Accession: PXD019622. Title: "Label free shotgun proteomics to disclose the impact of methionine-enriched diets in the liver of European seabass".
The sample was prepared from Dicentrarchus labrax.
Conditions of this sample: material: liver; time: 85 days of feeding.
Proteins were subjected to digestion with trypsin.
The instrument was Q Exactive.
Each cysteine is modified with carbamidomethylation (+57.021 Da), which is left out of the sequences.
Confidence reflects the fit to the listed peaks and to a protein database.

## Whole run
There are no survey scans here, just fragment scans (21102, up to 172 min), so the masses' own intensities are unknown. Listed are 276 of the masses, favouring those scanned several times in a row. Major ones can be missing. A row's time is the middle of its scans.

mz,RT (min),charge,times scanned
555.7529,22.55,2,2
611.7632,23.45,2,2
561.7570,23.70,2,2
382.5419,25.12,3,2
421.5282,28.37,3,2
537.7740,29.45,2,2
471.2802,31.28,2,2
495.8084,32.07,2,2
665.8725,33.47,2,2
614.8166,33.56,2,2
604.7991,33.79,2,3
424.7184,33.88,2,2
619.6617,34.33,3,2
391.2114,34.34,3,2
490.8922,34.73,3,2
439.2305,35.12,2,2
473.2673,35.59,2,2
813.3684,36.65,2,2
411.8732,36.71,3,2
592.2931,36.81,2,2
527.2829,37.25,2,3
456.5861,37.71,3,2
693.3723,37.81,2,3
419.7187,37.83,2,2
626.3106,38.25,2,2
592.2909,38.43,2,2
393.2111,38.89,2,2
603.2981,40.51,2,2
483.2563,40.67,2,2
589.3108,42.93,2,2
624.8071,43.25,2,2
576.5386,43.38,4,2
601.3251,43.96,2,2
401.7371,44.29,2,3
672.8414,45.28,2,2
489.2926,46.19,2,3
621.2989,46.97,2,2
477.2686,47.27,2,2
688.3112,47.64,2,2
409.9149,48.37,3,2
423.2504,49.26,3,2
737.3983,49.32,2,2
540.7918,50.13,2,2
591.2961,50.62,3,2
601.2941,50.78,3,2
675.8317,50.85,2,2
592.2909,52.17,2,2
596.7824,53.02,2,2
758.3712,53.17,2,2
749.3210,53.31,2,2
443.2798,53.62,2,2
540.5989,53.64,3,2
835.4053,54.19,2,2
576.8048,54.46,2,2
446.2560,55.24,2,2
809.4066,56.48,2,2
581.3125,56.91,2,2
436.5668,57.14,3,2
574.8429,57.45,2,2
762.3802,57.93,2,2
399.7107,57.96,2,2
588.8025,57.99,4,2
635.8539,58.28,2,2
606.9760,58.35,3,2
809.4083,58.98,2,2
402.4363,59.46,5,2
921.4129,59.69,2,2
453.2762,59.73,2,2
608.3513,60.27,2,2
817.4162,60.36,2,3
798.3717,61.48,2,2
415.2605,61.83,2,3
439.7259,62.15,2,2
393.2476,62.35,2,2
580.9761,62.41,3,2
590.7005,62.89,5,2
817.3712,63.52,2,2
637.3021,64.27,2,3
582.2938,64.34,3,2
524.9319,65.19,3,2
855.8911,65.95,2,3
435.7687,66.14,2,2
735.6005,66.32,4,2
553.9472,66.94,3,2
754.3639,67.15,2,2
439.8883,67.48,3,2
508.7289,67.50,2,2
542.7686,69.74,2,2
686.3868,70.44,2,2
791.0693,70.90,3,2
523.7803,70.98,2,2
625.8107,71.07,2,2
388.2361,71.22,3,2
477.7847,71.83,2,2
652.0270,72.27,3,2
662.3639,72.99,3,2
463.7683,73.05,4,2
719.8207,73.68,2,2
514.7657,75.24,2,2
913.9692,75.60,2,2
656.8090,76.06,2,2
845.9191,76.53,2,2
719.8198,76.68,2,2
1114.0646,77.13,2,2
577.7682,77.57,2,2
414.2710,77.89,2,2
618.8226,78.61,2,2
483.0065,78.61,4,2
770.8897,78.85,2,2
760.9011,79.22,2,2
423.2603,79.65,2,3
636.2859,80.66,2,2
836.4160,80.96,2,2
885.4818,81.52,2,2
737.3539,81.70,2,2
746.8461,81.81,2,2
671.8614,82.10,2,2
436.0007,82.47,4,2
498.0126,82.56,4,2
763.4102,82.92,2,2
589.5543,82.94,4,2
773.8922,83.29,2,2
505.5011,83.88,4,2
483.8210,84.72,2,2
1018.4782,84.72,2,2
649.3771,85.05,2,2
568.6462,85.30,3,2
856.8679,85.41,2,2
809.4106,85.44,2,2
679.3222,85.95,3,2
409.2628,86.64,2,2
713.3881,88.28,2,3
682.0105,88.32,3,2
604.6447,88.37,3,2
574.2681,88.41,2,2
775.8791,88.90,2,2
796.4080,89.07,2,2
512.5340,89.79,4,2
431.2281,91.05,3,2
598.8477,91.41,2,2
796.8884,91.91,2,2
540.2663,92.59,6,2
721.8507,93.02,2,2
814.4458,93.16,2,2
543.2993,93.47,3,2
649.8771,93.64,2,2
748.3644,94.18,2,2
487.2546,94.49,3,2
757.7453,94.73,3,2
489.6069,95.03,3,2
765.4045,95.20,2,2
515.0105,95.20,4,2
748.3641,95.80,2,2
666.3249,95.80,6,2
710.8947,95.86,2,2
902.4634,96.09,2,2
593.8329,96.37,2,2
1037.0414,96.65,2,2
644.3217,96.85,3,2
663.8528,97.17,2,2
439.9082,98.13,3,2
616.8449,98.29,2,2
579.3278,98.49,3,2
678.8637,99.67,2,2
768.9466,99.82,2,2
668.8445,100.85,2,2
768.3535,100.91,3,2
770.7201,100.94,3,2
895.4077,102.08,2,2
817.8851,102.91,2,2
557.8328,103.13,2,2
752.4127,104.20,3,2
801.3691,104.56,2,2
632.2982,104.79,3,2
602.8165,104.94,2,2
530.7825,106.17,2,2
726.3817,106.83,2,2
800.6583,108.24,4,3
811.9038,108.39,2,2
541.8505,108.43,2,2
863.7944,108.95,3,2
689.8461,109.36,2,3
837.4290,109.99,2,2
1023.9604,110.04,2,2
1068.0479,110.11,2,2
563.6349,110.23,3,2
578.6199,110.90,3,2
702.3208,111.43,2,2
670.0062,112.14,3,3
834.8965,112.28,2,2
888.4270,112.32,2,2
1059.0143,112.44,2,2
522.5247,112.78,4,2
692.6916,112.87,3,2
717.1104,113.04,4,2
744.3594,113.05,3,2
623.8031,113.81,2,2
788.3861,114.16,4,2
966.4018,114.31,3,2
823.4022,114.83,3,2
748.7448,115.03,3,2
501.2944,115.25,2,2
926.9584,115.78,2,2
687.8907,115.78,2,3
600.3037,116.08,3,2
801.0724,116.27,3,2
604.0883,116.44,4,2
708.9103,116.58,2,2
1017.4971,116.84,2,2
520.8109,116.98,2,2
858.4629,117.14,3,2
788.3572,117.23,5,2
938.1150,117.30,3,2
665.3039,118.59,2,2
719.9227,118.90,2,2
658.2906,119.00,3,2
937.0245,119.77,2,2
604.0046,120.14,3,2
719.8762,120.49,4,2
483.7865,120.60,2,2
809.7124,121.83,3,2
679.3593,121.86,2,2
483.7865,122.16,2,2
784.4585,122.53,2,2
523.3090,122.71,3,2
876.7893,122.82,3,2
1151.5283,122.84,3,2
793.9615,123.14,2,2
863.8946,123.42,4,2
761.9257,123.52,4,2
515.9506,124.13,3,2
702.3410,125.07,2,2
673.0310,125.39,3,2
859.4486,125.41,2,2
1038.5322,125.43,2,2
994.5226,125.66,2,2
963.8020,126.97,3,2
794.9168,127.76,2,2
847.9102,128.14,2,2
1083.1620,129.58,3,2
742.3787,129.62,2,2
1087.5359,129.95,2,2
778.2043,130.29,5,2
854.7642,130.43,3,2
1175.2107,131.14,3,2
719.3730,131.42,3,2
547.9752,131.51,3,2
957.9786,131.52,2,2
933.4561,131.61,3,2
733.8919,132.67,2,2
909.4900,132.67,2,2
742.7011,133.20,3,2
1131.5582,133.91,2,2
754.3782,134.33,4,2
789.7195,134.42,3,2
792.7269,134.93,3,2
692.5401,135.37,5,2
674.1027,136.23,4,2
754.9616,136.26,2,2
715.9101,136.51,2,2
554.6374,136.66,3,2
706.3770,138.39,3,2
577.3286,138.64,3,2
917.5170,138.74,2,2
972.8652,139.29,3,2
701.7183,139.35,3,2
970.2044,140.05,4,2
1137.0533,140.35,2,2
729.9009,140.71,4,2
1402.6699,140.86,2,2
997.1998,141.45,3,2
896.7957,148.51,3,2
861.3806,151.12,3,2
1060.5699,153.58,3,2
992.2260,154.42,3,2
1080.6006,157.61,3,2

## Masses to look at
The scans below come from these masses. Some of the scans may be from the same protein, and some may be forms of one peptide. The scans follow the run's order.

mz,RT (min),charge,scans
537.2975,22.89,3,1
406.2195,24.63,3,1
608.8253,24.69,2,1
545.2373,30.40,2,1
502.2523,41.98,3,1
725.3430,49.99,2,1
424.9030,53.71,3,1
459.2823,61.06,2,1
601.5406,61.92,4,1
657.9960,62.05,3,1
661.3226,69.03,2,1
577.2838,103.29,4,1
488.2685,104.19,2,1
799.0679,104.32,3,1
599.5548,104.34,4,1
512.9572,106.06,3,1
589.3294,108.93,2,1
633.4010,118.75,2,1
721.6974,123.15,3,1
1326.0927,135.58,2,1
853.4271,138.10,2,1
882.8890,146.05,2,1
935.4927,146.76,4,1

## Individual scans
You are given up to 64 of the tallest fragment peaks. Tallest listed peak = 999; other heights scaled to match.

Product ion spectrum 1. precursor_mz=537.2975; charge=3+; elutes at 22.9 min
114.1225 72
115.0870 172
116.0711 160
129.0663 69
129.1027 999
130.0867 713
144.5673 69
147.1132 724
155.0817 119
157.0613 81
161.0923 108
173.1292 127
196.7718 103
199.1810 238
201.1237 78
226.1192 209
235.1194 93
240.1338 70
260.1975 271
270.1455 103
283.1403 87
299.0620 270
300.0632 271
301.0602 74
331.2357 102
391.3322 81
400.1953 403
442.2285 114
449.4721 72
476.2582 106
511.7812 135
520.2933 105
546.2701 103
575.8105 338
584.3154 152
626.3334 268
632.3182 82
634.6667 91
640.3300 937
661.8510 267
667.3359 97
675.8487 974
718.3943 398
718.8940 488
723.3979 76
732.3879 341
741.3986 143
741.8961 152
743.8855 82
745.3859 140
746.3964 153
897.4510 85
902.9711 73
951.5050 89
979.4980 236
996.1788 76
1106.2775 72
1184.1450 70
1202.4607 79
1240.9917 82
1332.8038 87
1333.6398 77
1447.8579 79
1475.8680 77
Annotated peaks:
- y1-H2O+, 129.1027
- b12++, 675.8487
- b11++, 640.3300
- y1+, 147.1132
- y1-NH3+, 130.0867
- y13-H2O++ isotope, 718.8940
- b3+, 400.1953
- y13-H2O++, 718.3943
- b13++, 732.3879
- b10++, 575.8105
- y2+, 260.1975
- b5+, 584.3154
- b9++, 511.7812
- internal-QEAL, 442.2285
- b8++, 476.2582
- y3+, 331.2357
- b12-NH3++, 667.3359
- b8+, 951.5050
- internal-PNA, 283.1403
- b6-NH3+, 723.3979
Top hit: RQDLARPNAQEALK
Est. probability: 99%

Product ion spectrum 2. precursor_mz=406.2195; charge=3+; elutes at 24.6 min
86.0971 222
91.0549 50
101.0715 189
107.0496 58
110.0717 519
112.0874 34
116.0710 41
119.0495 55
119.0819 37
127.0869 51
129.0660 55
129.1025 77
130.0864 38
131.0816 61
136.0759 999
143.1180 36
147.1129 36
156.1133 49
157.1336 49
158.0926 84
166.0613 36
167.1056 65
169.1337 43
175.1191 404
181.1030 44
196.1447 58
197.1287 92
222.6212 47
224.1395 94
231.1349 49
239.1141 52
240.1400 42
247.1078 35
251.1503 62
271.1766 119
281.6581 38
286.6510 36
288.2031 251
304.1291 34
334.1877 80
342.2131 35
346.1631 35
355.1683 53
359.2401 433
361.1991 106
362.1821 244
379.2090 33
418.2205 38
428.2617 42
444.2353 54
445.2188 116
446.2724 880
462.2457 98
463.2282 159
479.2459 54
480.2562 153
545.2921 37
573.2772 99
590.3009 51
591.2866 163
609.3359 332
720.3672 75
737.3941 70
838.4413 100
Annotated peaks:
- imm(Y), 136.0759
- y4+, 446.2724
- imm(H), 110.0717
- y3+, 359.2401
- y1+, 175.1191
- y5+, 609.3359
- y2+, 288.2031
- b3-NH3+, 362.1821
- imm(L/I), 86.0971
- a1+, 101.0715
- b5-NH3+, 591.2866
- b4-NH3+, 463.2282
- b4+, 480.2562
- y2-NH3+, 271.1766
- b3-H2O+, 361.1991
- y7+, 838.4413
- b4-H2O+, 462.2457
- b2-H2O+, 224.1395
- y1-NH3+, 158.0926
- y6-NH3+, 720.3672
- y6+, 737.3941
- internal-IH, 251.1503
- y8-H2O++, 479.2459
- internal-HT, 239.1141
- b5-H2O+, 590.3009
- b3-H2O++, 181.1030
- y4-H2O+, 428.2617
- y3-NH3+, 342.2131
- imm(R-NH3), 112.0874
- b3+, 379.2090
Top hit: QIHTQYSALR
Est. probability: 99%

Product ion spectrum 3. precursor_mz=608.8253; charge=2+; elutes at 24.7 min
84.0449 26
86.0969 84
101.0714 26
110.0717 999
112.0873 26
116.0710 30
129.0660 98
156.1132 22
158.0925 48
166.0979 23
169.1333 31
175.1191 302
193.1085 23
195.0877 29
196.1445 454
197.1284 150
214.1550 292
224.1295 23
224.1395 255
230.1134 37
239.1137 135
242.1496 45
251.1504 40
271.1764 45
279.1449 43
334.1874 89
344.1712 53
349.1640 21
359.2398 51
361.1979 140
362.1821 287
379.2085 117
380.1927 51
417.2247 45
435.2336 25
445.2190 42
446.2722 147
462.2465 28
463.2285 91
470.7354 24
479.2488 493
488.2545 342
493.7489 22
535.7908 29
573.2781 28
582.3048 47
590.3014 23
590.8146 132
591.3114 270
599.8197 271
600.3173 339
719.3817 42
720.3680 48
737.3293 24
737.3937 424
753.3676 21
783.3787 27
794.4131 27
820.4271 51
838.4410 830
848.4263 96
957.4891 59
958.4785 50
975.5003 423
Same neutral mass as scan 2, in a different charge state and at about the same time. Recurring here: that scan's b3+, y1+, y3+, y4+, y6+ and y7+.
Annotated peaks:
- imm(H), 110.0717
- y7+, 838.4410
- y8-H2O++, 479.2488
- y6+, 737.3937
- y8+, 975.5003
- y8++, 488.2545
- precursor-NH3++, 600.3173
- y1+, 175.1191
- a2+, 214.1550
- b3-NH3+, 362.1821
- precursor-H2O++, 599.8197
- b2-H2O+, 224.1395
- y4+, 446.2722
- b3-H2O+, 361.1979
- internal-HT, 239.1137
- b3+, 379.2085
- b4-NH3+, 463.2285
- imm(L/I), 86.0969
- y8-H2O+, 957.4891
- y3+, 359.2398
- y7-H2O+, 820.4271
- y8-NH3+, 958.4785
- y1-NH3+, 158.0925
- y6-NH3+, 720.3680
- y2-NH3+, 271.1764
- b2+, 242.1496
- y6-H2O+, 719.3817
- internal-IH, 251.1504
- internal-TQ, 230.1134
- y9-H2O++, 535.7908
- b4-H2O+, 462.2465
- imm(R-NH3), 112.0873
- a1+, 101.0714
- imm(Q-NH3), 84.0449
- b5-H2O+, 590.3014
- b6-H2O+, 753.3676
Top hit: QIHTQYSALR
Est. probability: 99%

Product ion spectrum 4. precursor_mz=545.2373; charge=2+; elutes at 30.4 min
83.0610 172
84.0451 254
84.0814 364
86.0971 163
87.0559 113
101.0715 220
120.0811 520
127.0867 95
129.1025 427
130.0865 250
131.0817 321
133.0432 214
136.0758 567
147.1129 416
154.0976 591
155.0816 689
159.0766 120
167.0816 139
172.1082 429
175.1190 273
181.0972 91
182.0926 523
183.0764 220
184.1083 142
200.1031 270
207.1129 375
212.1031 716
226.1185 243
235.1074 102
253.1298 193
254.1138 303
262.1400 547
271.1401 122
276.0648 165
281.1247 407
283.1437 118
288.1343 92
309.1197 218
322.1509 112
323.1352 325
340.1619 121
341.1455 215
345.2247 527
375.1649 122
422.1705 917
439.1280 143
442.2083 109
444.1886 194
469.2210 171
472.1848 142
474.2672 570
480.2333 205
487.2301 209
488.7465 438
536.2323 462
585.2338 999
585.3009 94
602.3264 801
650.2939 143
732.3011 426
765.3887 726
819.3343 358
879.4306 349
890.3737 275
Annotated peaks:
- y4+, 585.2338
- y3+, 422.1705
- imm(Y), 136.0758
- y2+, 262.1400
- b2-H2O+, 182.0926
- imm(F), 120.0811
- precursor-H2O++, 536.2323
- a2+, 172.1082
- y1-H2O+, 129.1025
- y5+, 732.3011
- y1+, 147.1129
- internal-SF-CO, 207.1129
- imm(K-NH3), 84.0814
- y6+, 819.3343
- internal-AS-CO, 131.0817
- b3-NH3+, 254.1138
- y7+, 890.3737
- b2+, 200.1031
- imm(Q-NH3), 84.0451
- y1-NH3+, 130.0865
- b2-NH3+, 183.0764
- a1+, 101.0715
- b4-NH3+, 341.1455
- imm(C(cam)), 133.0432
- b5-H2O+, 487.2301
- b3-H2O+, 253.1298
- internal-CD, 276.0648
- b6-H2O+, 650.2939
- internal-YCD, 439.1280
- b3+, 271.1401
- b4-H2O+, 340.1619
- internal-AS, 159.0766
- internal-SF, 235.1074
Top hit: QAASFYCDK
Est. probability: 99%
Looks chimeric with: GGPNYQEGLR, charge 2, m/z 545.77; its peaks: y1+ 175.1190, b3+ 212.1031, y3+ 345.2247, y4+ 474.2672, y5+ 602.3264, y6+ 765.3887, y7+ 879.4306

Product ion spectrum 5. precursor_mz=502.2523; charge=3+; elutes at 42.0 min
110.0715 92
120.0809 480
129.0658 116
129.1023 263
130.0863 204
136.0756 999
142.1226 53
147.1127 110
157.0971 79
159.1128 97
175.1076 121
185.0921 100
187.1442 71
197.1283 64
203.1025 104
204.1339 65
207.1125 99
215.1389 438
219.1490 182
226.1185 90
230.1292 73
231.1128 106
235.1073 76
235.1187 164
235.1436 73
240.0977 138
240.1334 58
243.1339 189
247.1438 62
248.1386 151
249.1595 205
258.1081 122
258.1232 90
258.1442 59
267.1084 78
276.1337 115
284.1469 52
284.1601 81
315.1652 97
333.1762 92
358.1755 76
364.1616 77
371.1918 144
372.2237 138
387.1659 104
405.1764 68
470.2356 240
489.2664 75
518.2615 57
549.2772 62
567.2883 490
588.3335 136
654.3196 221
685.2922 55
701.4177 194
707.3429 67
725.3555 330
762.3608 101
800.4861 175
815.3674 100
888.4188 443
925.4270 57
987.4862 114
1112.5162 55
Annotated peaks:
- imm(Y), 136.0756
- y5+, 567.2883
- imm(F), 120.0809
- y8+, 888.4188
- a2+, 215.1389
- y7+, 725.3555
- y1-H2O+, 129.1023
- y4+, 470.2356
- y6+, 654.3196
- y1-NH3+, 130.0863
- b2+, 243.1339
- internal-FV-CO, 219.1490
- internal-PH, 235.1187
- internal-QF-CO, 248.1386
- b3+, 371.1918
- internal-EQ-H2O, 240.0977
- internal-EQ, 258.1081
- internal-QF, 276.1337
- y9+, 987.4862
- y1+, 147.1127
- internal-EQF-H2O, 387.1659
- internal-SP, 185.0921
- internal-YA-CO, 207.1125
- y3-H2O+, 315.1652
- imm(H), 110.0715
- y3+, 333.1762
- internal-SP-CO, 157.0971
- internal-HE, 267.1084
- internal-PHE, 364.1616
- internal-YA, 235.1073
- internal-EQF, 405.1764
- y7-H2O+, 707.3429
- y2+, 204.1339
- y5-H2O+, 549.2772
- internal-FV, 247.1438
- b4+, 518.2615
- y5++, 284.1469
Top hit: IEQFVYASPHEGK
Est. probability: 99%

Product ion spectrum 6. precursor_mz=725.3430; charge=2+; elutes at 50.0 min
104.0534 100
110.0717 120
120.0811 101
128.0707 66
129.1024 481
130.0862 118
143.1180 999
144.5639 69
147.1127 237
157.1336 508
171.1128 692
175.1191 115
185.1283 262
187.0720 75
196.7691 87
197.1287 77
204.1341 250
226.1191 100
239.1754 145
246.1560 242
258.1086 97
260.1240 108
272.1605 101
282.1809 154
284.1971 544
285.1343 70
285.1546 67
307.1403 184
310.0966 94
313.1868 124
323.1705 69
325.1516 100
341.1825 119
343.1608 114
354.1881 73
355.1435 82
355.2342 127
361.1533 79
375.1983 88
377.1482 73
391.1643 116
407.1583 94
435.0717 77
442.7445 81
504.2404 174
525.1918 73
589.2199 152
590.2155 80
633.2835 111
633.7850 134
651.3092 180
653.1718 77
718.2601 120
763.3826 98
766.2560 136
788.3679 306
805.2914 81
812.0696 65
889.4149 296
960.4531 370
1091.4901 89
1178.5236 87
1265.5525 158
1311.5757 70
Annotated peaks:
- a2+, 157.1336
- y8+, 960.4531
- y6+, 788.3679
- y7+, 889.4149
- b2+, 185.1283
- y2+, 246.1560
- y5+, 651.3092
- y4+, 504.2404
- y11+, 1265.5525
- y11++ isotope, 633.7850
- imm(H), 110.0717
- b4-H2O+, 341.1825
- internal-SMAT, 391.1643
- y1+, 175.1191
- y11++, 633.2835
- imm(F), 120.0811
- b3+, 272.1605
- imm(M), 104.0534
- y9+, 1091.4901
- y3+, 375.1983
- y10+, 1178.5236
- internal-SSMA, 377.1482
Top hit: ALSSMATHFEEAR
Est. probability: 99%

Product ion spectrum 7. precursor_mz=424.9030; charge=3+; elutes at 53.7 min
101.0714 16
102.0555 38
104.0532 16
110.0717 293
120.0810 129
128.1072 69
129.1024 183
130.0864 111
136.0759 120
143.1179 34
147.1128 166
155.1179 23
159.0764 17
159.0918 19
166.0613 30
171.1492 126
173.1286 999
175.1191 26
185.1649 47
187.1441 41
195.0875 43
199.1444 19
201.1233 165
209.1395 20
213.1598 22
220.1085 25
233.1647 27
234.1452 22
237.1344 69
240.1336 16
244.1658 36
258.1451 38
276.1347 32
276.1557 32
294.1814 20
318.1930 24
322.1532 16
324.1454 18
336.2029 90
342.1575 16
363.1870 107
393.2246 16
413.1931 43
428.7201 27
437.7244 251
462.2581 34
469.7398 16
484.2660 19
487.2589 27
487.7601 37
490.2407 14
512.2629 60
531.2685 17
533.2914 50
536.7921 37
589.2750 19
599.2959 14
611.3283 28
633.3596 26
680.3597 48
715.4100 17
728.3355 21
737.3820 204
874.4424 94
Annotated peaks:
- a2+, 173.1286
- imm(H), 110.0717
- y8++, 437.7244
- y7+, 737.3820
- y1-H2O+, 129.1024
- y1+, 147.1128
- b2+, 201.1233
- imm(F), 120.0810
- internal-VV-CO, 171.1492
- y1-NH3+, 130.0864
- y3+, 363.1870
- y8+, 874.4424
- internal-VVH, 336.2029
- internal-VH, 237.1344
- y5+, 533.2914
- y6+, 680.3597
- internal-LV-CO, 185.1649
- internal-HGFA, 413.1931
- internal-HG, 195.0875
- imm(E), 102.0555
- y2-H2O+, 258.1451
- y10++, 536.7921
- y4+, 462.2581
- internal-GFA, 276.1347
- y2+, 276.1557
- y8-H2O++, 428.7201
- y9++, 487.2589
- internal-LV, 213.1598
- internal-VH-CO, 209.1395
- internal-VV, 199.1444
- internal-HGF, 342.1575
- internal-VVHG, 393.2246
Top hit: SLVVHGFAVSEK
Est. probability: 99%

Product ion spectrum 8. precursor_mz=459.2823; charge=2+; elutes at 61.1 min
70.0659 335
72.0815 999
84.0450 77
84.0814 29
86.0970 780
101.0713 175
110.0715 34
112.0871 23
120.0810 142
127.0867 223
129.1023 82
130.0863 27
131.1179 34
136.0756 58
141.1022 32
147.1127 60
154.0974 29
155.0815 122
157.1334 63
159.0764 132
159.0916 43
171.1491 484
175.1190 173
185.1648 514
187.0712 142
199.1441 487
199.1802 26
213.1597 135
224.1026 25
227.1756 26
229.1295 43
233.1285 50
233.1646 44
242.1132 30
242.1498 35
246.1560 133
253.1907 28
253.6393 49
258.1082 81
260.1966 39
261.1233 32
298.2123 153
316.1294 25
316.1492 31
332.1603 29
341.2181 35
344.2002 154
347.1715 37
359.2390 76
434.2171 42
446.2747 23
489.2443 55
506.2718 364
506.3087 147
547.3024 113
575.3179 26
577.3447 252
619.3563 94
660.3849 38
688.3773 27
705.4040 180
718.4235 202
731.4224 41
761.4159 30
Annotated peaks:
- imm(V), 72.0815
- imm(L/I), 86.0970
- a2+, 185.1648
- y5+, 577.3447
- y6+, 705.4040
- imm(Q), 101.0713
- y1+, 175.1190
- y4+, 506.3087
- imm(F), 120.0810
- b2+, 213.1597
- y2+, 246.1560
- imm(Q-NH3), 84.0450
- y3+, 359.2390
- y2-NH3+, 229.1295
- internal-QAF, 347.1715
- b3+, 341.2181
- internal-LQ, 242.1498
- y6-NH3+, 688.3773
- imm(R-NH3), 112.0871
Top hit: VLQAFIAR
Est. probability: 99%
Looks chimeric with: GPSVEWIK, charge 2, m/z 458.25; its peaks: y1+ 147.1127, b2+ 155.0815, b3+ 242.1132, y2+ 260.1966, y3+ 446.2747, y4+ 575.3179, y6+ 761.4159

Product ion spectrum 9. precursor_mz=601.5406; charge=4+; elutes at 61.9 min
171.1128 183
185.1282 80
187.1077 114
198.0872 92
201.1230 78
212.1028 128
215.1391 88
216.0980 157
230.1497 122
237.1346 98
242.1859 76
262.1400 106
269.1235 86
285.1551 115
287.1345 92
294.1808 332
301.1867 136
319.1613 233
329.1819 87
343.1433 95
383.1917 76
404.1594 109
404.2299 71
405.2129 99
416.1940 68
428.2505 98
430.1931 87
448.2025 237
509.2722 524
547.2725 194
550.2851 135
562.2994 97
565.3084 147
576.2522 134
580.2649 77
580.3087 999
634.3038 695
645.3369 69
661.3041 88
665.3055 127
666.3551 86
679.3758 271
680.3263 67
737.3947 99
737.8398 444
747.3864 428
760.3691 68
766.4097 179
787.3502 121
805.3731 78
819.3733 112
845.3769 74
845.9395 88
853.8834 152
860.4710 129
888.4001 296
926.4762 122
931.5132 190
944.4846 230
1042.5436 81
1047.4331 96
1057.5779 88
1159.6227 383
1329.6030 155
Annotated peaks:
- y5+, 580.3087
- y4+, 509.2722
- b15++, 737.8398
- y2+, 294.1808
- y6+, 679.3758
- internal-GL, 171.1128
- y7+, 766.4097
- b3+, 216.0980
- b17-H2O++, 853.8834
- b6+, 565.3084
- a4+, 301.1867
- b12++, 550.2851
- internal-SV, 187.1077
- b16++, 819.3733
- y3-NH3+, 405.2129
- b8+, 737.3947
- b5+, 428.2505
- internal-VH, 237.1346
- y5-H2O+, 562.2994
- b3-H2O+, 198.0872
- internal-ASQ, 287.1345
- b20+++, 661.3041
- b4+, 329.1819
- internal-ASQ-H2O, 269.1235
- b7+, 666.3551
- b11+, 1042.5436
- y3-H2O+, 404.2299
- b14++, 680.3263
Top hit: GTGLVHTAPAHGMEDYSVASQFK
Est. probability: 99%

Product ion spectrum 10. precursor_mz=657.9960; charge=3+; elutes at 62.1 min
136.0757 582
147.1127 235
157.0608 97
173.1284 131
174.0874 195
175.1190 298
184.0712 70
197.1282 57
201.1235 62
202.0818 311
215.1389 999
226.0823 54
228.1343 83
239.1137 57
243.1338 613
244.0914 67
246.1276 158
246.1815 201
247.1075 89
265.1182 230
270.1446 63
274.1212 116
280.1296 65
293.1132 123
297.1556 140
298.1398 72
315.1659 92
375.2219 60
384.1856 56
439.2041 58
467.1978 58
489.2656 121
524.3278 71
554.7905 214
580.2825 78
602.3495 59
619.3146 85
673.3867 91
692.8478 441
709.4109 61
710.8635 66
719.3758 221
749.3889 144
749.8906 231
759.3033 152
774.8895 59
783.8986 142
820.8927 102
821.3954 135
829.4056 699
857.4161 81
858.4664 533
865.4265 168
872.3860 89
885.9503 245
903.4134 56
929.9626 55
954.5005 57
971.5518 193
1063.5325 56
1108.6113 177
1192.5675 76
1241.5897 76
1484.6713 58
Annotated peaks:
- a2+, 215.1389
- b2+, 243.1338
- imm(Y), 136.0757
- y8+, 858.4664
- y1+, 147.1127
- internal-EY-CO, 265.1182
- y14++, 719.3758
- y2+, 246.1815
- y9+, 971.5518
- y10+, 1108.6113
- y16++, 865.4265
- y15++, 783.8986
- internal-EY, 293.1132
- y4+, 489.2656
- y6+, 673.3867
- internal-LN, 228.1343
- internal-NE, 244.0914
- y14-NH3++, 710.8635
- y3+, 375.2219
- y15-H2O++, 774.8895
- y5+, 602.3495
- internal-TH, 239.1137
- internal-NE-H2O, 226.0823
Top hit: LEYEGGNTHIGQALNEVK
Est. probability: 99%

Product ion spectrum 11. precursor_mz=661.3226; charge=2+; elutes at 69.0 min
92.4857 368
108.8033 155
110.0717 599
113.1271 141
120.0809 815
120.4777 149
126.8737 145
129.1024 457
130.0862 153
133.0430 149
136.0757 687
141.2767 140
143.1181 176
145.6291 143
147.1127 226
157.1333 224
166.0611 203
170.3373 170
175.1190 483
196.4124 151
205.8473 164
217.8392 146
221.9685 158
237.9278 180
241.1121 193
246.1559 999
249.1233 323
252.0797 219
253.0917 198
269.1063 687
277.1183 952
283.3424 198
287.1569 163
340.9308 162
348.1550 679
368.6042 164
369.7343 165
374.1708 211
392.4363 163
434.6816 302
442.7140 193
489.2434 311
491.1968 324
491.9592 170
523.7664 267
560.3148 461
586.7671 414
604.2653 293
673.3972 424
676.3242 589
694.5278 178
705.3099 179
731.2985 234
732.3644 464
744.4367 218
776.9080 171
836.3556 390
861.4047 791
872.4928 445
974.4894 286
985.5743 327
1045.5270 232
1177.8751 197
Annotated peaks:
- y2+, 246.1559
- b2+, 277.1183
- imm(F), 120.0809
- y7+, 861.4047
- b3+, 348.1550
- y1+, 175.1190
- y6+, 732.3644
- a2+, 249.1233
- y4+, 489.2434
- y5+, 604.2653
- y8+, 974.4894
- y9+, 1045.5270
Top hit: FEAIEKDQDAR
Est. probability: 99%

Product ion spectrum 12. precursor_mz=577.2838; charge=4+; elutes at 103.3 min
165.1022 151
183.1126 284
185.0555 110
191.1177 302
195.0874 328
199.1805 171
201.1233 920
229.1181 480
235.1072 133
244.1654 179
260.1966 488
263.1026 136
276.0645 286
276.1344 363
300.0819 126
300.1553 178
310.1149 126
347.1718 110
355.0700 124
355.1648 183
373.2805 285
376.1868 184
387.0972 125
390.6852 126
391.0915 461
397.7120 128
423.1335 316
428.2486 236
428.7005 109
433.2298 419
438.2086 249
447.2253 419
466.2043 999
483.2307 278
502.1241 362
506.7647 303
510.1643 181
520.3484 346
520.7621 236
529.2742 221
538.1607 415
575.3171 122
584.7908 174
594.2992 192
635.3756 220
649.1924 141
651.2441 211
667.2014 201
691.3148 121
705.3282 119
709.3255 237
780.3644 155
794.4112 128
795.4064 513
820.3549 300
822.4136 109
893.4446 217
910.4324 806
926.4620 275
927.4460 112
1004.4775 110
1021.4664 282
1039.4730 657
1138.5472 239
Annotated peaks:
- b5+, 466.2043
- internal-DI-CO, 201.1233
- y7+, 910.4324
- y8+, 1039.4730
- y6+, 795.4064
- y2+, 260.1966
- internal-DI, 229.1181
- internal-DCD, 391.0915
- b9++, 447.2253
- internal-DCDF, 538.1607
- internal-FQ, 276.1344
- y4+, 520.3484
- b2+, 195.0874
- internal-CDF, 423.1335
- internal-DC, 276.0645
- y3+, 373.2805
- y8-H2O+, 1021.4664
- a5+, 438.2086
- y9+, 1138.5472
- b7+, 709.3255
- internal-KDIA, 428.2486
- b10++, 520.7621
- y5+, 635.3756
- b9+, 893.4446
- b6+, 594.2992
- internal-DFI, 376.1868
- b7++, 355.1648
- internal-DIA, 300.1553
- b11++, 584.7908
- internal-DF, 263.1026
- internal-DF-CO, 235.1072
- a8+, 794.4112
- b3+, 310.1149
- b7-H2O+, 691.3148
- internal-AFQ, 347.1718
- b8+, 822.4136
Top hit: HGDGVKDIAFQVEDCDFIIK
Est. probability: 99%

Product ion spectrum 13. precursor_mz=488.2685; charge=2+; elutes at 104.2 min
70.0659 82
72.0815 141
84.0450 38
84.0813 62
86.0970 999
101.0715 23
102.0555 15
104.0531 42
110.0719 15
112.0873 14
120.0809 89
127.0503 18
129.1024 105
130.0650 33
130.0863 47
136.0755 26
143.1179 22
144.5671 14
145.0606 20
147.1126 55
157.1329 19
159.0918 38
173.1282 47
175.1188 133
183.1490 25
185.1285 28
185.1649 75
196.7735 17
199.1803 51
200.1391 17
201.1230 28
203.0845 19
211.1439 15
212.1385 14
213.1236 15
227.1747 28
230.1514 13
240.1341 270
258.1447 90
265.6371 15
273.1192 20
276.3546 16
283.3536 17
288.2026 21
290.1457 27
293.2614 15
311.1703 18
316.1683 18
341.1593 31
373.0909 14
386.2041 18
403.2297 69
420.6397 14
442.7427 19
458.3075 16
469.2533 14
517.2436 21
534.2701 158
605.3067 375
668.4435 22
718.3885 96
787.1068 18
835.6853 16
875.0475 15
Annotated peaks:
- imm(L/I), 86.0970
- y5+, 605.3067
- b3-H2O+, 240.1341
- y4+, 534.2701
- y1+, 175.1188
- y6+, 718.3885
- b3+, 258.1447
- y3+, 403.2297
- internal-LL-CO, 199.1803
- internal-SL-CO, 173.1282
- imm(M), 104.0531
- internal-SL, 201.1230
- internal-LL, 227.1747
- internal-LA, 185.1285
- y2+, 290.1457
- y4-NH3+, 517.2436
- y2-NH3+, 273.1192
- b2+, 145.0606
- internal-AM, 203.0845
- internal-LA-CO, 157.1329
- y3-NH3+, 386.2041
- b2-H2O+, 127.0503
- internal-LAM, 316.1683
- imm(R-NH3), 112.0873
- a3+, 230.1514
Top hit: GSLLAMLDR
Est. probability: 99%

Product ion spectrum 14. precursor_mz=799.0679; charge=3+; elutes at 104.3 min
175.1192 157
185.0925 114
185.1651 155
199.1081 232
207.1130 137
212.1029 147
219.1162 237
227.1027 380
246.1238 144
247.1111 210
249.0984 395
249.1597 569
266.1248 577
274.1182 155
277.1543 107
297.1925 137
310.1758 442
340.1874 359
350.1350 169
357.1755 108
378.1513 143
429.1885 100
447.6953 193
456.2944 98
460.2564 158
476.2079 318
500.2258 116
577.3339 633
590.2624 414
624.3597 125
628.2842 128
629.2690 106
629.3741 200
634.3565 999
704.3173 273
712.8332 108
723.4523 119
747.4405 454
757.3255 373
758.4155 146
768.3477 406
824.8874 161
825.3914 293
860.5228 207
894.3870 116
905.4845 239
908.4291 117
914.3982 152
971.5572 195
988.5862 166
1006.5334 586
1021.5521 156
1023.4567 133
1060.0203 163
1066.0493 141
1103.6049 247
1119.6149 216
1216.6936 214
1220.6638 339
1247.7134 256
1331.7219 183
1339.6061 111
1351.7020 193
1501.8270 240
Annotated peaks:
- y6+, 634.3565
- y5+, 577.3339
- b2+, 266.1248
- internal-LY-CO, 249.1597
- y7+, 747.4405
- y2+, 310.1758
- b10++, 590.2624
- b13++, 768.3477
- b2-NH3+, 249.0984
- b6+, 757.3255
- b8++, 476.2079
- b14++ isotope, 825.3914
- b12++, 704.3173
- y10+, 1103.6049
- y14+, 1501.8270
- y11+, 1216.6936
- y8+, 860.5228
- y9-NH3+, 971.5572
- b7++, 447.6953
- y12+, 1331.7219
- y9+, 988.5862
- b14++, 824.8874
- internal-GPG, 212.1029
- b5+, 628.2842
- b4+, 500.2258
- b7+, 894.3870
- internal-LDQ, 357.1755
- internal-LY, 277.1543
- b3+, 429.1885
Top hit: HQYAQEHGLDLDQLLGPGLYK
Est. probability: 90%

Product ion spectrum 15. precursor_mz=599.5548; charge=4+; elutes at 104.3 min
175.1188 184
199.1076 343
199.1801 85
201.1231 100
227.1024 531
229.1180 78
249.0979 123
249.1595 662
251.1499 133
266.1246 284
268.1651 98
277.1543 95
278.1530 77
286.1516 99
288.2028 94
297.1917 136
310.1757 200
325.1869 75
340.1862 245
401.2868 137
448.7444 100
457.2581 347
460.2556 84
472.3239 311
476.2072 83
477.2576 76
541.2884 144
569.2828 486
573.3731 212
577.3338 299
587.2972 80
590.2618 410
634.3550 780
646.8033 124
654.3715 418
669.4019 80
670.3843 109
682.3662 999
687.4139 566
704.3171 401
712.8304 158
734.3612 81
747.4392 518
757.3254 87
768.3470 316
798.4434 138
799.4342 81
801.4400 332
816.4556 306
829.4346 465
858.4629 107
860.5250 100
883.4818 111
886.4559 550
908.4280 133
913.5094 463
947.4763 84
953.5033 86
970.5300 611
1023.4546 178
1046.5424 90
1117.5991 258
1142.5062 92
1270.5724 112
Same neutral mass as scan 14, at another charge and at about the same time. Recurring here: that scan's b10++, b12++, b13++, y2+, y5+, y6+, y7+ and y8+.
Annotated peaks:
- y6+, 634.3550
- y7+, 747.4392
- b10++, 590.2618
- b12++, 704.3171
- b13++, 768.3470
- y5+, 577.3338
- b2+, 266.1246
- y2+, 310.1757
- b11++, 646.8033
- b2-NH3+, 249.0979
- y8+, 860.5250
- internal-LGP, 268.1651
- b6+, 757.3254
- b8++, 476.2072
- internal-LGPG, 325.1869
Top hit: HQYAQEHGLDLDQLLGPGLYK
Est. probability: 99%

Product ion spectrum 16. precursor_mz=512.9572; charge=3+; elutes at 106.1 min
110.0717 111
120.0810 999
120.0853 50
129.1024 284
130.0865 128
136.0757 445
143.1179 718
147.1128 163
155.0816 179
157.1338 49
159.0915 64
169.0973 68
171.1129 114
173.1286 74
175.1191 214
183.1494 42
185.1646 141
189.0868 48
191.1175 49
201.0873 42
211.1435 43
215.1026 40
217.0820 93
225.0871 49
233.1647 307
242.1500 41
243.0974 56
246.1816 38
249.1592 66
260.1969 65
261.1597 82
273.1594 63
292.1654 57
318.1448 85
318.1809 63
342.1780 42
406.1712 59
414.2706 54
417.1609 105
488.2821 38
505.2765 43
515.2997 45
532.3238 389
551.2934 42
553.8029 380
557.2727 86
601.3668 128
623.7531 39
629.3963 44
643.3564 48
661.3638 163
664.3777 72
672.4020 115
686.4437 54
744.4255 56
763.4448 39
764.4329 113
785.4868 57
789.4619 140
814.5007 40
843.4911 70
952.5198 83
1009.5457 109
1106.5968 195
Annotated peaks:
- imm(F), 120.0810
- a2+, 143.1179
- imm(Y), 136.0757
- y4+, 532.3238
- y9++, 553.8029
- internal-LF-CO, 233.1647
- y1+, 175.1191
- y9+, 1106.5968
- internal-PG, 155.0816
- y5+, 661.3638
- y6+, 789.4619
- b2+, 171.1129
- y8+, 1009.5457
- internal-PGY, 318.1448
- y7+, 952.5198
- internal-LF, 261.1597
- b3+, 318.1809
- internal-YK, 292.1654
- y5-H2O+, 643.3564
- y4-NH3+, 515.2997
- y8++, 505.2765
- internal-LP, 211.1435
- internal-LP-CO, 183.1494
Top hit: GLFLPGYKEPLFR
Est. probability: 99%

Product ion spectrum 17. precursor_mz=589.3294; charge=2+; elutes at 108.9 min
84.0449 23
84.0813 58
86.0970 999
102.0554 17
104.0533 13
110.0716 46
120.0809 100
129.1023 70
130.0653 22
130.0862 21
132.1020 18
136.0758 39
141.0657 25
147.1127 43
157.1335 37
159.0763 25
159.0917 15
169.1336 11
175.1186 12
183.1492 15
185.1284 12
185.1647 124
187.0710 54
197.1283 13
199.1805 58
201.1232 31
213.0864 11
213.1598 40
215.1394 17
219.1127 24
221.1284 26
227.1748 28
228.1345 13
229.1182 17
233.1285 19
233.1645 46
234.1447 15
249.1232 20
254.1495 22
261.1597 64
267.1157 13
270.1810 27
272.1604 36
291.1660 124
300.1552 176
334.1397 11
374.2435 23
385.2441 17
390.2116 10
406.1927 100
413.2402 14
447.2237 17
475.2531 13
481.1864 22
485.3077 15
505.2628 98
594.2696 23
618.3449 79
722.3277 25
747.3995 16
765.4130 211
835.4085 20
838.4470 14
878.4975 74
Annotated peaks:
- imm(L/I), 86.0970
- y7+, 765.4130
- b3+, 300.1552
- internal-LV-CO, 185.1647
- y3+, 291.1660
- imm(F), 120.0809
- y4+, 406.1927
- y5+, 505.2628
- y6+, 618.3449
- y8+, 878.4975
- y1-H2O+, 129.1023
- internal-IF, 261.1597
- imm(K-NH3), 84.0813
- internal-II-CO, 199.1805
- b2+, 187.0710
- internal-IF-CO, 233.1645
- y1+, 147.1127
- internal-LV, 213.1598
- a3+, 272.1604
- internal-DI-CO, 201.1232
- internal-II, 227.1748
- a2+, 159.0763
- internal-IIF, 374.2435
- y1-NH3+, 130.0862
- a4+, 385.2441
- internal-DI, 229.1182
- y7-H2O+, 747.3995
- y2+, 234.1447
- b4+, 413.2402
- internal-FLVD, 475.2531
Top hit: ADIIFLVDGSK
Est. probability: 99%

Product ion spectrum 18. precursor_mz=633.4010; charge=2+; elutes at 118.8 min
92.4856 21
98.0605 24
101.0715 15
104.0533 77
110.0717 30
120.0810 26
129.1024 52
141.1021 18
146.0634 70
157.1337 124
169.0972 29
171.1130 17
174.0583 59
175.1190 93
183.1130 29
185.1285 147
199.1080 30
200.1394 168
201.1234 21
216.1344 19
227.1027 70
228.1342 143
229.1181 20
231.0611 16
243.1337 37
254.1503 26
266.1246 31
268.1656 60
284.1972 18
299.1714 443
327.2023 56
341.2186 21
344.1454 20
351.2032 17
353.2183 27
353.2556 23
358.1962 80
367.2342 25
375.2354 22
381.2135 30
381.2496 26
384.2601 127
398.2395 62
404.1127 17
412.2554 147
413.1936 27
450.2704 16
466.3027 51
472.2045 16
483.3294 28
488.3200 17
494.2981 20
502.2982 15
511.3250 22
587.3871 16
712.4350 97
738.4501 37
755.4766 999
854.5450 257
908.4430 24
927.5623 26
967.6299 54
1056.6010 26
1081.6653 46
Annotated peaks:
- y7+, 755.4766
- b3+, 299.1714
- y8+, 854.5450
- internal-LN-CO, 200.1394
- b2+, 185.1285
- b4+, 412.2554
- internal-LN, 228.1342
- a4+, 384.2601
- a2+, 157.1337
- y1+, 175.1190
- internal-VPA, 268.1656
- internal-NIV, 327.2023
- y9+, 967.6299
- y10+, 1081.6653
- y7-NH3+, 738.4501
- internal-PA, 169.0972
- internal-IS-H2O, 183.1130
- a5+, 483.3294
- internal-IVPA, 381.2496
- internal-VPAV, 367.2342
- y3+, 375.2354
- b5+, 511.3250
- internal-IS, 201.1234
- internal-LNI, 341.2186
- b5-NH3+, 494.2981
- internal-AVI, 284.1972
- internal-PA-CO, 141.1021
- internal-AV, 171.1130
- y4+, 488.3200
- y5+, 587.3871
Top hit: ALNIVPAVISLR
Est. probability: 99%

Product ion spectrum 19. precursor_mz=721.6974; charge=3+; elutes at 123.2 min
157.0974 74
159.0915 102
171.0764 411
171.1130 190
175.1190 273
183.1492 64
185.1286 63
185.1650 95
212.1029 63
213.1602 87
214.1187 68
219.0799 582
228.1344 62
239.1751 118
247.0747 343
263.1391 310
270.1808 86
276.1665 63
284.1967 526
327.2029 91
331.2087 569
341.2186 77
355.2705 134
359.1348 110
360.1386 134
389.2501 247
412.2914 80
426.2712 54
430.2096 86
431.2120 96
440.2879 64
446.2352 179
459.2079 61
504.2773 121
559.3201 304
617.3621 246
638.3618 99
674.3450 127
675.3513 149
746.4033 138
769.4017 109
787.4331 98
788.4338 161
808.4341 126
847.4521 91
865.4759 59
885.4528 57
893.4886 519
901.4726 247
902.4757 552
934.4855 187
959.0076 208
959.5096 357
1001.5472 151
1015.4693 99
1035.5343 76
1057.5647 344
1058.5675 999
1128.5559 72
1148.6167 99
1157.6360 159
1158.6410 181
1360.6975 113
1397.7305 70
Annotated peaks:
- a2+, 219.0799
- y16++, 893.4886
- y17++ isotope, 959.5096
- b2+, 247.0747
- y1+, 175.1190
- y3+, 389.2501
- y5+, 617.3621
- y17++, 959.0076
- y8+, 934.4855
- y6+, 746.4033
- y14++, 808.4341
- y4+, 504.2773
- y12+, 1360.6975
- y10+, 1148.6167
- b9+, 1015.4693
- internal-STEL, 431.2120
- y7+, 847.4521
- internal-GLV, 270.1808
- y9+, 1035.5343
- b10+, 1128.5559
- internal-TELD, 459.2079
Top hit: DMMGLVRPDITSTELDTLR
Est. probability: 99%

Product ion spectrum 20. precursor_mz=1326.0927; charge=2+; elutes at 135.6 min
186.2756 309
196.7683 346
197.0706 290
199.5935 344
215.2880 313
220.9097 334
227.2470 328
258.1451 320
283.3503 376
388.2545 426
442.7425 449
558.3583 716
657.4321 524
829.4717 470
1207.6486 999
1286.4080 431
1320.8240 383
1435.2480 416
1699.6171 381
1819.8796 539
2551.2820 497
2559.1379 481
Annotated peaks:
- y11+, 1207.6486
- y5+, 558.3583
- y17+, 1819.8796
- y6+, 657.4321
- y3+, 388.2545
- y2-NH3+, 258.1451
Top hit: LDEEDDDPDDGEVGCSFVVGLIQK
Est. probability: 60%

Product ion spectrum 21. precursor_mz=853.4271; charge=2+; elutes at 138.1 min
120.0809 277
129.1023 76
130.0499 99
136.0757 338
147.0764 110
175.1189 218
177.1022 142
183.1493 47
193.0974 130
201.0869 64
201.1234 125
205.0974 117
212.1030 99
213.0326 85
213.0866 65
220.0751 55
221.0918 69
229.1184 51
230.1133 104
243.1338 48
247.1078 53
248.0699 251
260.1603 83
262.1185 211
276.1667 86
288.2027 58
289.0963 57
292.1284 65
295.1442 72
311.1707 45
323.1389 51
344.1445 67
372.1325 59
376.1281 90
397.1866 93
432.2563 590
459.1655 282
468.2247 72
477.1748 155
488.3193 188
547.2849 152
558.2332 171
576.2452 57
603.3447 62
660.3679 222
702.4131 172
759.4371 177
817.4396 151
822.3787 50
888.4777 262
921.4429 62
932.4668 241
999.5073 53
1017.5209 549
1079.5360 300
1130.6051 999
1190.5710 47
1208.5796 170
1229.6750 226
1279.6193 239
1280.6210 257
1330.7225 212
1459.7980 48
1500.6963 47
Annotated peaks:
- y10+, 1130.6051
- y4+, 432.2563
- y9+, 1017.5209
- b4-H2O+, 459.1655
- y8+, 888.4777
- b2+, 248.0699
- y11+, 1229.6750
- y6+, 660.3679
- y1+, 175.1189
- y12+, 1330.7225
- y7+, 759.4371
- b5-H2O+, 558.2332
- b4+, 477.1748
- y5+, 547.2849
- internal-TV, 201.1234
- internal-QT, 230.1133
- internal-QT-H2O, 212.1030
- b3+, 376.1281
- y2+, 276.1667
- b5+, 576.2452
- internal-CQ, 289.0963
- a2+, 220.0751
- y9-H2O+, 999.5073
- internal-EV, 229.1184
- internal-LE, 243.1338
Top hit: SCQTVLEEVLDGVTR
Est. probability: 99%
Looks chimeric with: GFGYAEFDDVDSLLR, charge 2, m/z 852.40; its peaks: b2+ 205.0974, b3+ 262.1185, y2+ 288.2027, y4+ 488.3193, y5+ 603.3447, y6+ 702.4131, y7+ 817.4396, y8+ 932.4668, y9+ 1079.5360, y10+ 1208.5796, y11+ 1279.6193

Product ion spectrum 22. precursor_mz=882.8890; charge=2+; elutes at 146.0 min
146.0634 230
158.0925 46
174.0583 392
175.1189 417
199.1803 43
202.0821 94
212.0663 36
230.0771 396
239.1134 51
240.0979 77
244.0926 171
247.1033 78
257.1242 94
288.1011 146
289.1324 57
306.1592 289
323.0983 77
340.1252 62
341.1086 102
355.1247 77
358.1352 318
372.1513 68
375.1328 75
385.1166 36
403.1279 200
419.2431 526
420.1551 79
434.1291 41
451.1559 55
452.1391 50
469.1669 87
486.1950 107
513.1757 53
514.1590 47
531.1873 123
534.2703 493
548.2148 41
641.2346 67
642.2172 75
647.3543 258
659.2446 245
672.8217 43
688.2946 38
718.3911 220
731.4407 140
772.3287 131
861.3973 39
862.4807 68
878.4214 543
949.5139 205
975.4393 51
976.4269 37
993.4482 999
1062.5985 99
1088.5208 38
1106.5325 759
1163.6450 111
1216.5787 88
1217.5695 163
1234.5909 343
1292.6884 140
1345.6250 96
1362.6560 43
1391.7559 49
Annotated peaks:
- y8+, 993.4482
- y9+, 1106.5325
- y7+, 878.4214
- y3+, 419.2431
- y4+, 534.2703
- y1+, 175.1189
- internal-ND, 230.0771
- b1+, 174.0583
- y10+, 1234.5909
- internal-NDQ, 358.1352
- y2+, 306.1592
- y5+, 647.3543
- b5+, 659.2446
- a1+, 146.0634
- y6+, 718.3911
- b3+, 403.1279
- internal-DQ, 244.0926
- y10-NH3+, 1217.5695
- b2+, 288.1011
- b6+, 772.3287
- b4+, 531.1873
- internal-NDQQ, 486.1950
- y11-NH3+, 1345.6250
- internal-QQ, 257.1242
- internal-ND-CO, 202.0821
- y10-H2O+, 1216.5787
- a3+, 375.1328
- b5-NH3+, 642.2172
- internal-DQQ, 372.1513
- b5-H2O+, 641.2346
- y2-NH3+, 289.1324
- b4-H2O+, 513.1757
- y8-H2O+, 975.4393
- b4-NH3+, 514.1590
- y1-NH3+, 158.0925
- y11-H2O++, 672.8217
- y11+, 1362.6560
- y7-NH3+, 861.3973
- y9-H2O+, 1088.5208
- y8-NH3+, 976.4269
- b3-H2O+, 385.1166
Top hit: [Acetyl]-MNDQQLDCALDLMR
Est. probability: 99%

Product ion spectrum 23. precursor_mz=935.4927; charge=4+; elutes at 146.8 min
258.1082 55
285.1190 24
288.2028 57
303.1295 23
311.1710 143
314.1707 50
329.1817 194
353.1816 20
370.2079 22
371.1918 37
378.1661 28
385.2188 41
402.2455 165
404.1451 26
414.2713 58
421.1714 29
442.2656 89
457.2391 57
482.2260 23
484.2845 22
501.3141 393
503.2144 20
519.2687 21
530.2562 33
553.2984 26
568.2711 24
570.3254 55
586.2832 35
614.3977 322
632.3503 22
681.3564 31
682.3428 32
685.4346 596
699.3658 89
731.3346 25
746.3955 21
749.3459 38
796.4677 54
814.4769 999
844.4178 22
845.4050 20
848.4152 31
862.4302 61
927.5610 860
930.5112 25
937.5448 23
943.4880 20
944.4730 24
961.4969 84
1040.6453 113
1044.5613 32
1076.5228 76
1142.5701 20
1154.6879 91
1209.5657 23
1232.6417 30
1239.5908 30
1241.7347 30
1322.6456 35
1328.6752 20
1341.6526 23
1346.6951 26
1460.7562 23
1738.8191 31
Annotated peaks:
- y7+, 814.4769
- y8+, 927.5610
- y6+, 685.4346
- y4+, 501.3141
- y5+, 614.3977
- b3+, 329.1817
- y3+, 402.2455
- b3-H2O+, 311.1710
- y9+, 1040.6453
- y10+, 1154.6879
- b4+, 442.2656
- b6+, 699.3658
- b8+, 961.4969
- b9+, 1076.5228
- b7+, 862.4302
- a4+, 414.2713
- y2+, 288.2028
- internal-SQIQ, 457.2391
- internal-QE, 258.1082
- b5+, 570.3254
- y7-H2O+, 796.4677
- internal-IEA, 314.1707
- y3-NH3+, 385.2188
- internal-IQE, 371.1918
- b6-NH3+, 682.3428
- b6-H2O+, 681.3564
- b10+, 1239.5908
- internal-QEY, 421.1714
- internal-YVD, 378.1661
- b5-NH3+, 553.2984
- b8-NH3+, 944.4730
- internal-NTS-H2O, 285.1190
- internal-NTS, 303.1295
- b25-NH3++, 1341.6526
- internal-PGVQHI, 632.3503
- internal-QIQ, 370.2079
- b7-H2O+, 844.4178
- y4-NH3+, 484.2845
- internal-PGVQH, 519.2687
- b7-NH3+, 845.4050
- b8-H2O+, 943.4880
- internal-IQE-H2O, 353.1816
Top hit: ISQIQEYVDYNGGPGVQHIALNTSNIIEAIVNLR
Est. probability: 99%

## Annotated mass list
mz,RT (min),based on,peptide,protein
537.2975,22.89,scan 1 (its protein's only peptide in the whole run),RQDLARPNAQEALK,kgd4 (rests on one peptide)
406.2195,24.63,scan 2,QIHTQYSALR,hpda
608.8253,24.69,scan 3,QIHTQYSALR,hpda
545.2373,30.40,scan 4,QAASFYCDK,hpda
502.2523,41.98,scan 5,IEQFVYASPHEGK,sars1
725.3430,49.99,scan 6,ALSSMATHFEEAR,Collagen type VI alpha 6 chain (A0A8P4G331)
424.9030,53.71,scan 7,SLVVHGFAVSEK,iars2
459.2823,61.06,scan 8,VLQAFIAR,iars2
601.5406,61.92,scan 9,GTGLVHTAPAHGMEDYSVASQFK,iars2
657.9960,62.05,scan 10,LEYEGGNTHIGQALNEVK,Collagen type VI alpha 6 chain (A0A8P4G331)
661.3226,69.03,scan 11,FEAIEKDQDAR,hpda
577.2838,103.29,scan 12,HGDGVKDIAFQVEDCDFIIK,hpda
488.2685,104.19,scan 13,GSLLAMLDR,iars2
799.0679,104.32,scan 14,HQYAQEHGLDLDQLLGPGLYK,pmvk
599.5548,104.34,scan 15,HQYAQEHGLDLDQLLGPGLYK,pmvk
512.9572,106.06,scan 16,GLFLPGYKEPLFR,hpda
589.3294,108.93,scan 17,ADIIFLVDGSK,Collagen type VI alpha 6 chain (A0A8P4G331)
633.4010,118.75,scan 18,ALNIVPAVISLR,Collagen type VI alpha 6 chain (A0A8P4G331)
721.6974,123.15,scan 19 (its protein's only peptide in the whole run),DMMGLVRPDITSTELDTLR,Secretagogin (A0A8C4EVE2) (rests on one peptide)
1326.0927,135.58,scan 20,LDEEDDDPDDGEVGCSFVVGLIQK (uncertain),"capn2b, if the peptide is right"
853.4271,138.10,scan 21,SCQTVLEEVLDGVTR,iars2
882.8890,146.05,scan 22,[Acetyl]-MNDQQLDCALDLMR,a variant or close relative of capzb
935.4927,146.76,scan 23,ISQIQEYVDYNGGPGVQHIALNTSNIIEAIVNLR,hpda

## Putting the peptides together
- Scans 2, 3, 4, 11, 12, 16 and 23: 6 peptides of 4-hydroxyphenylpyruvate dioxygenase (hpda, A0A8C4GVK9). These scans cover residues 31-39, 89-108, 155-167, 217-226, 250-283 and 369-379 of its 398 residues.
- Scans 6, 10, 17 and 18: 4 peptides of Collagen type VI alpha 6 chain (LOC127362986, A0A8P4G331). These scans cover residues 700-712, 987-997, 1253-1270 and 2072-2083 of its 2481 residues.
- Scans 7, 8, 9, 13 and 21: 5 peptides of Isoleucine--tRNA ligase, mitochondrial (iars2, A0A8C4GS66). These scans cover residues 387-409, 508-516, 677-688, 811-818 and 844-858 of its 1039 residues.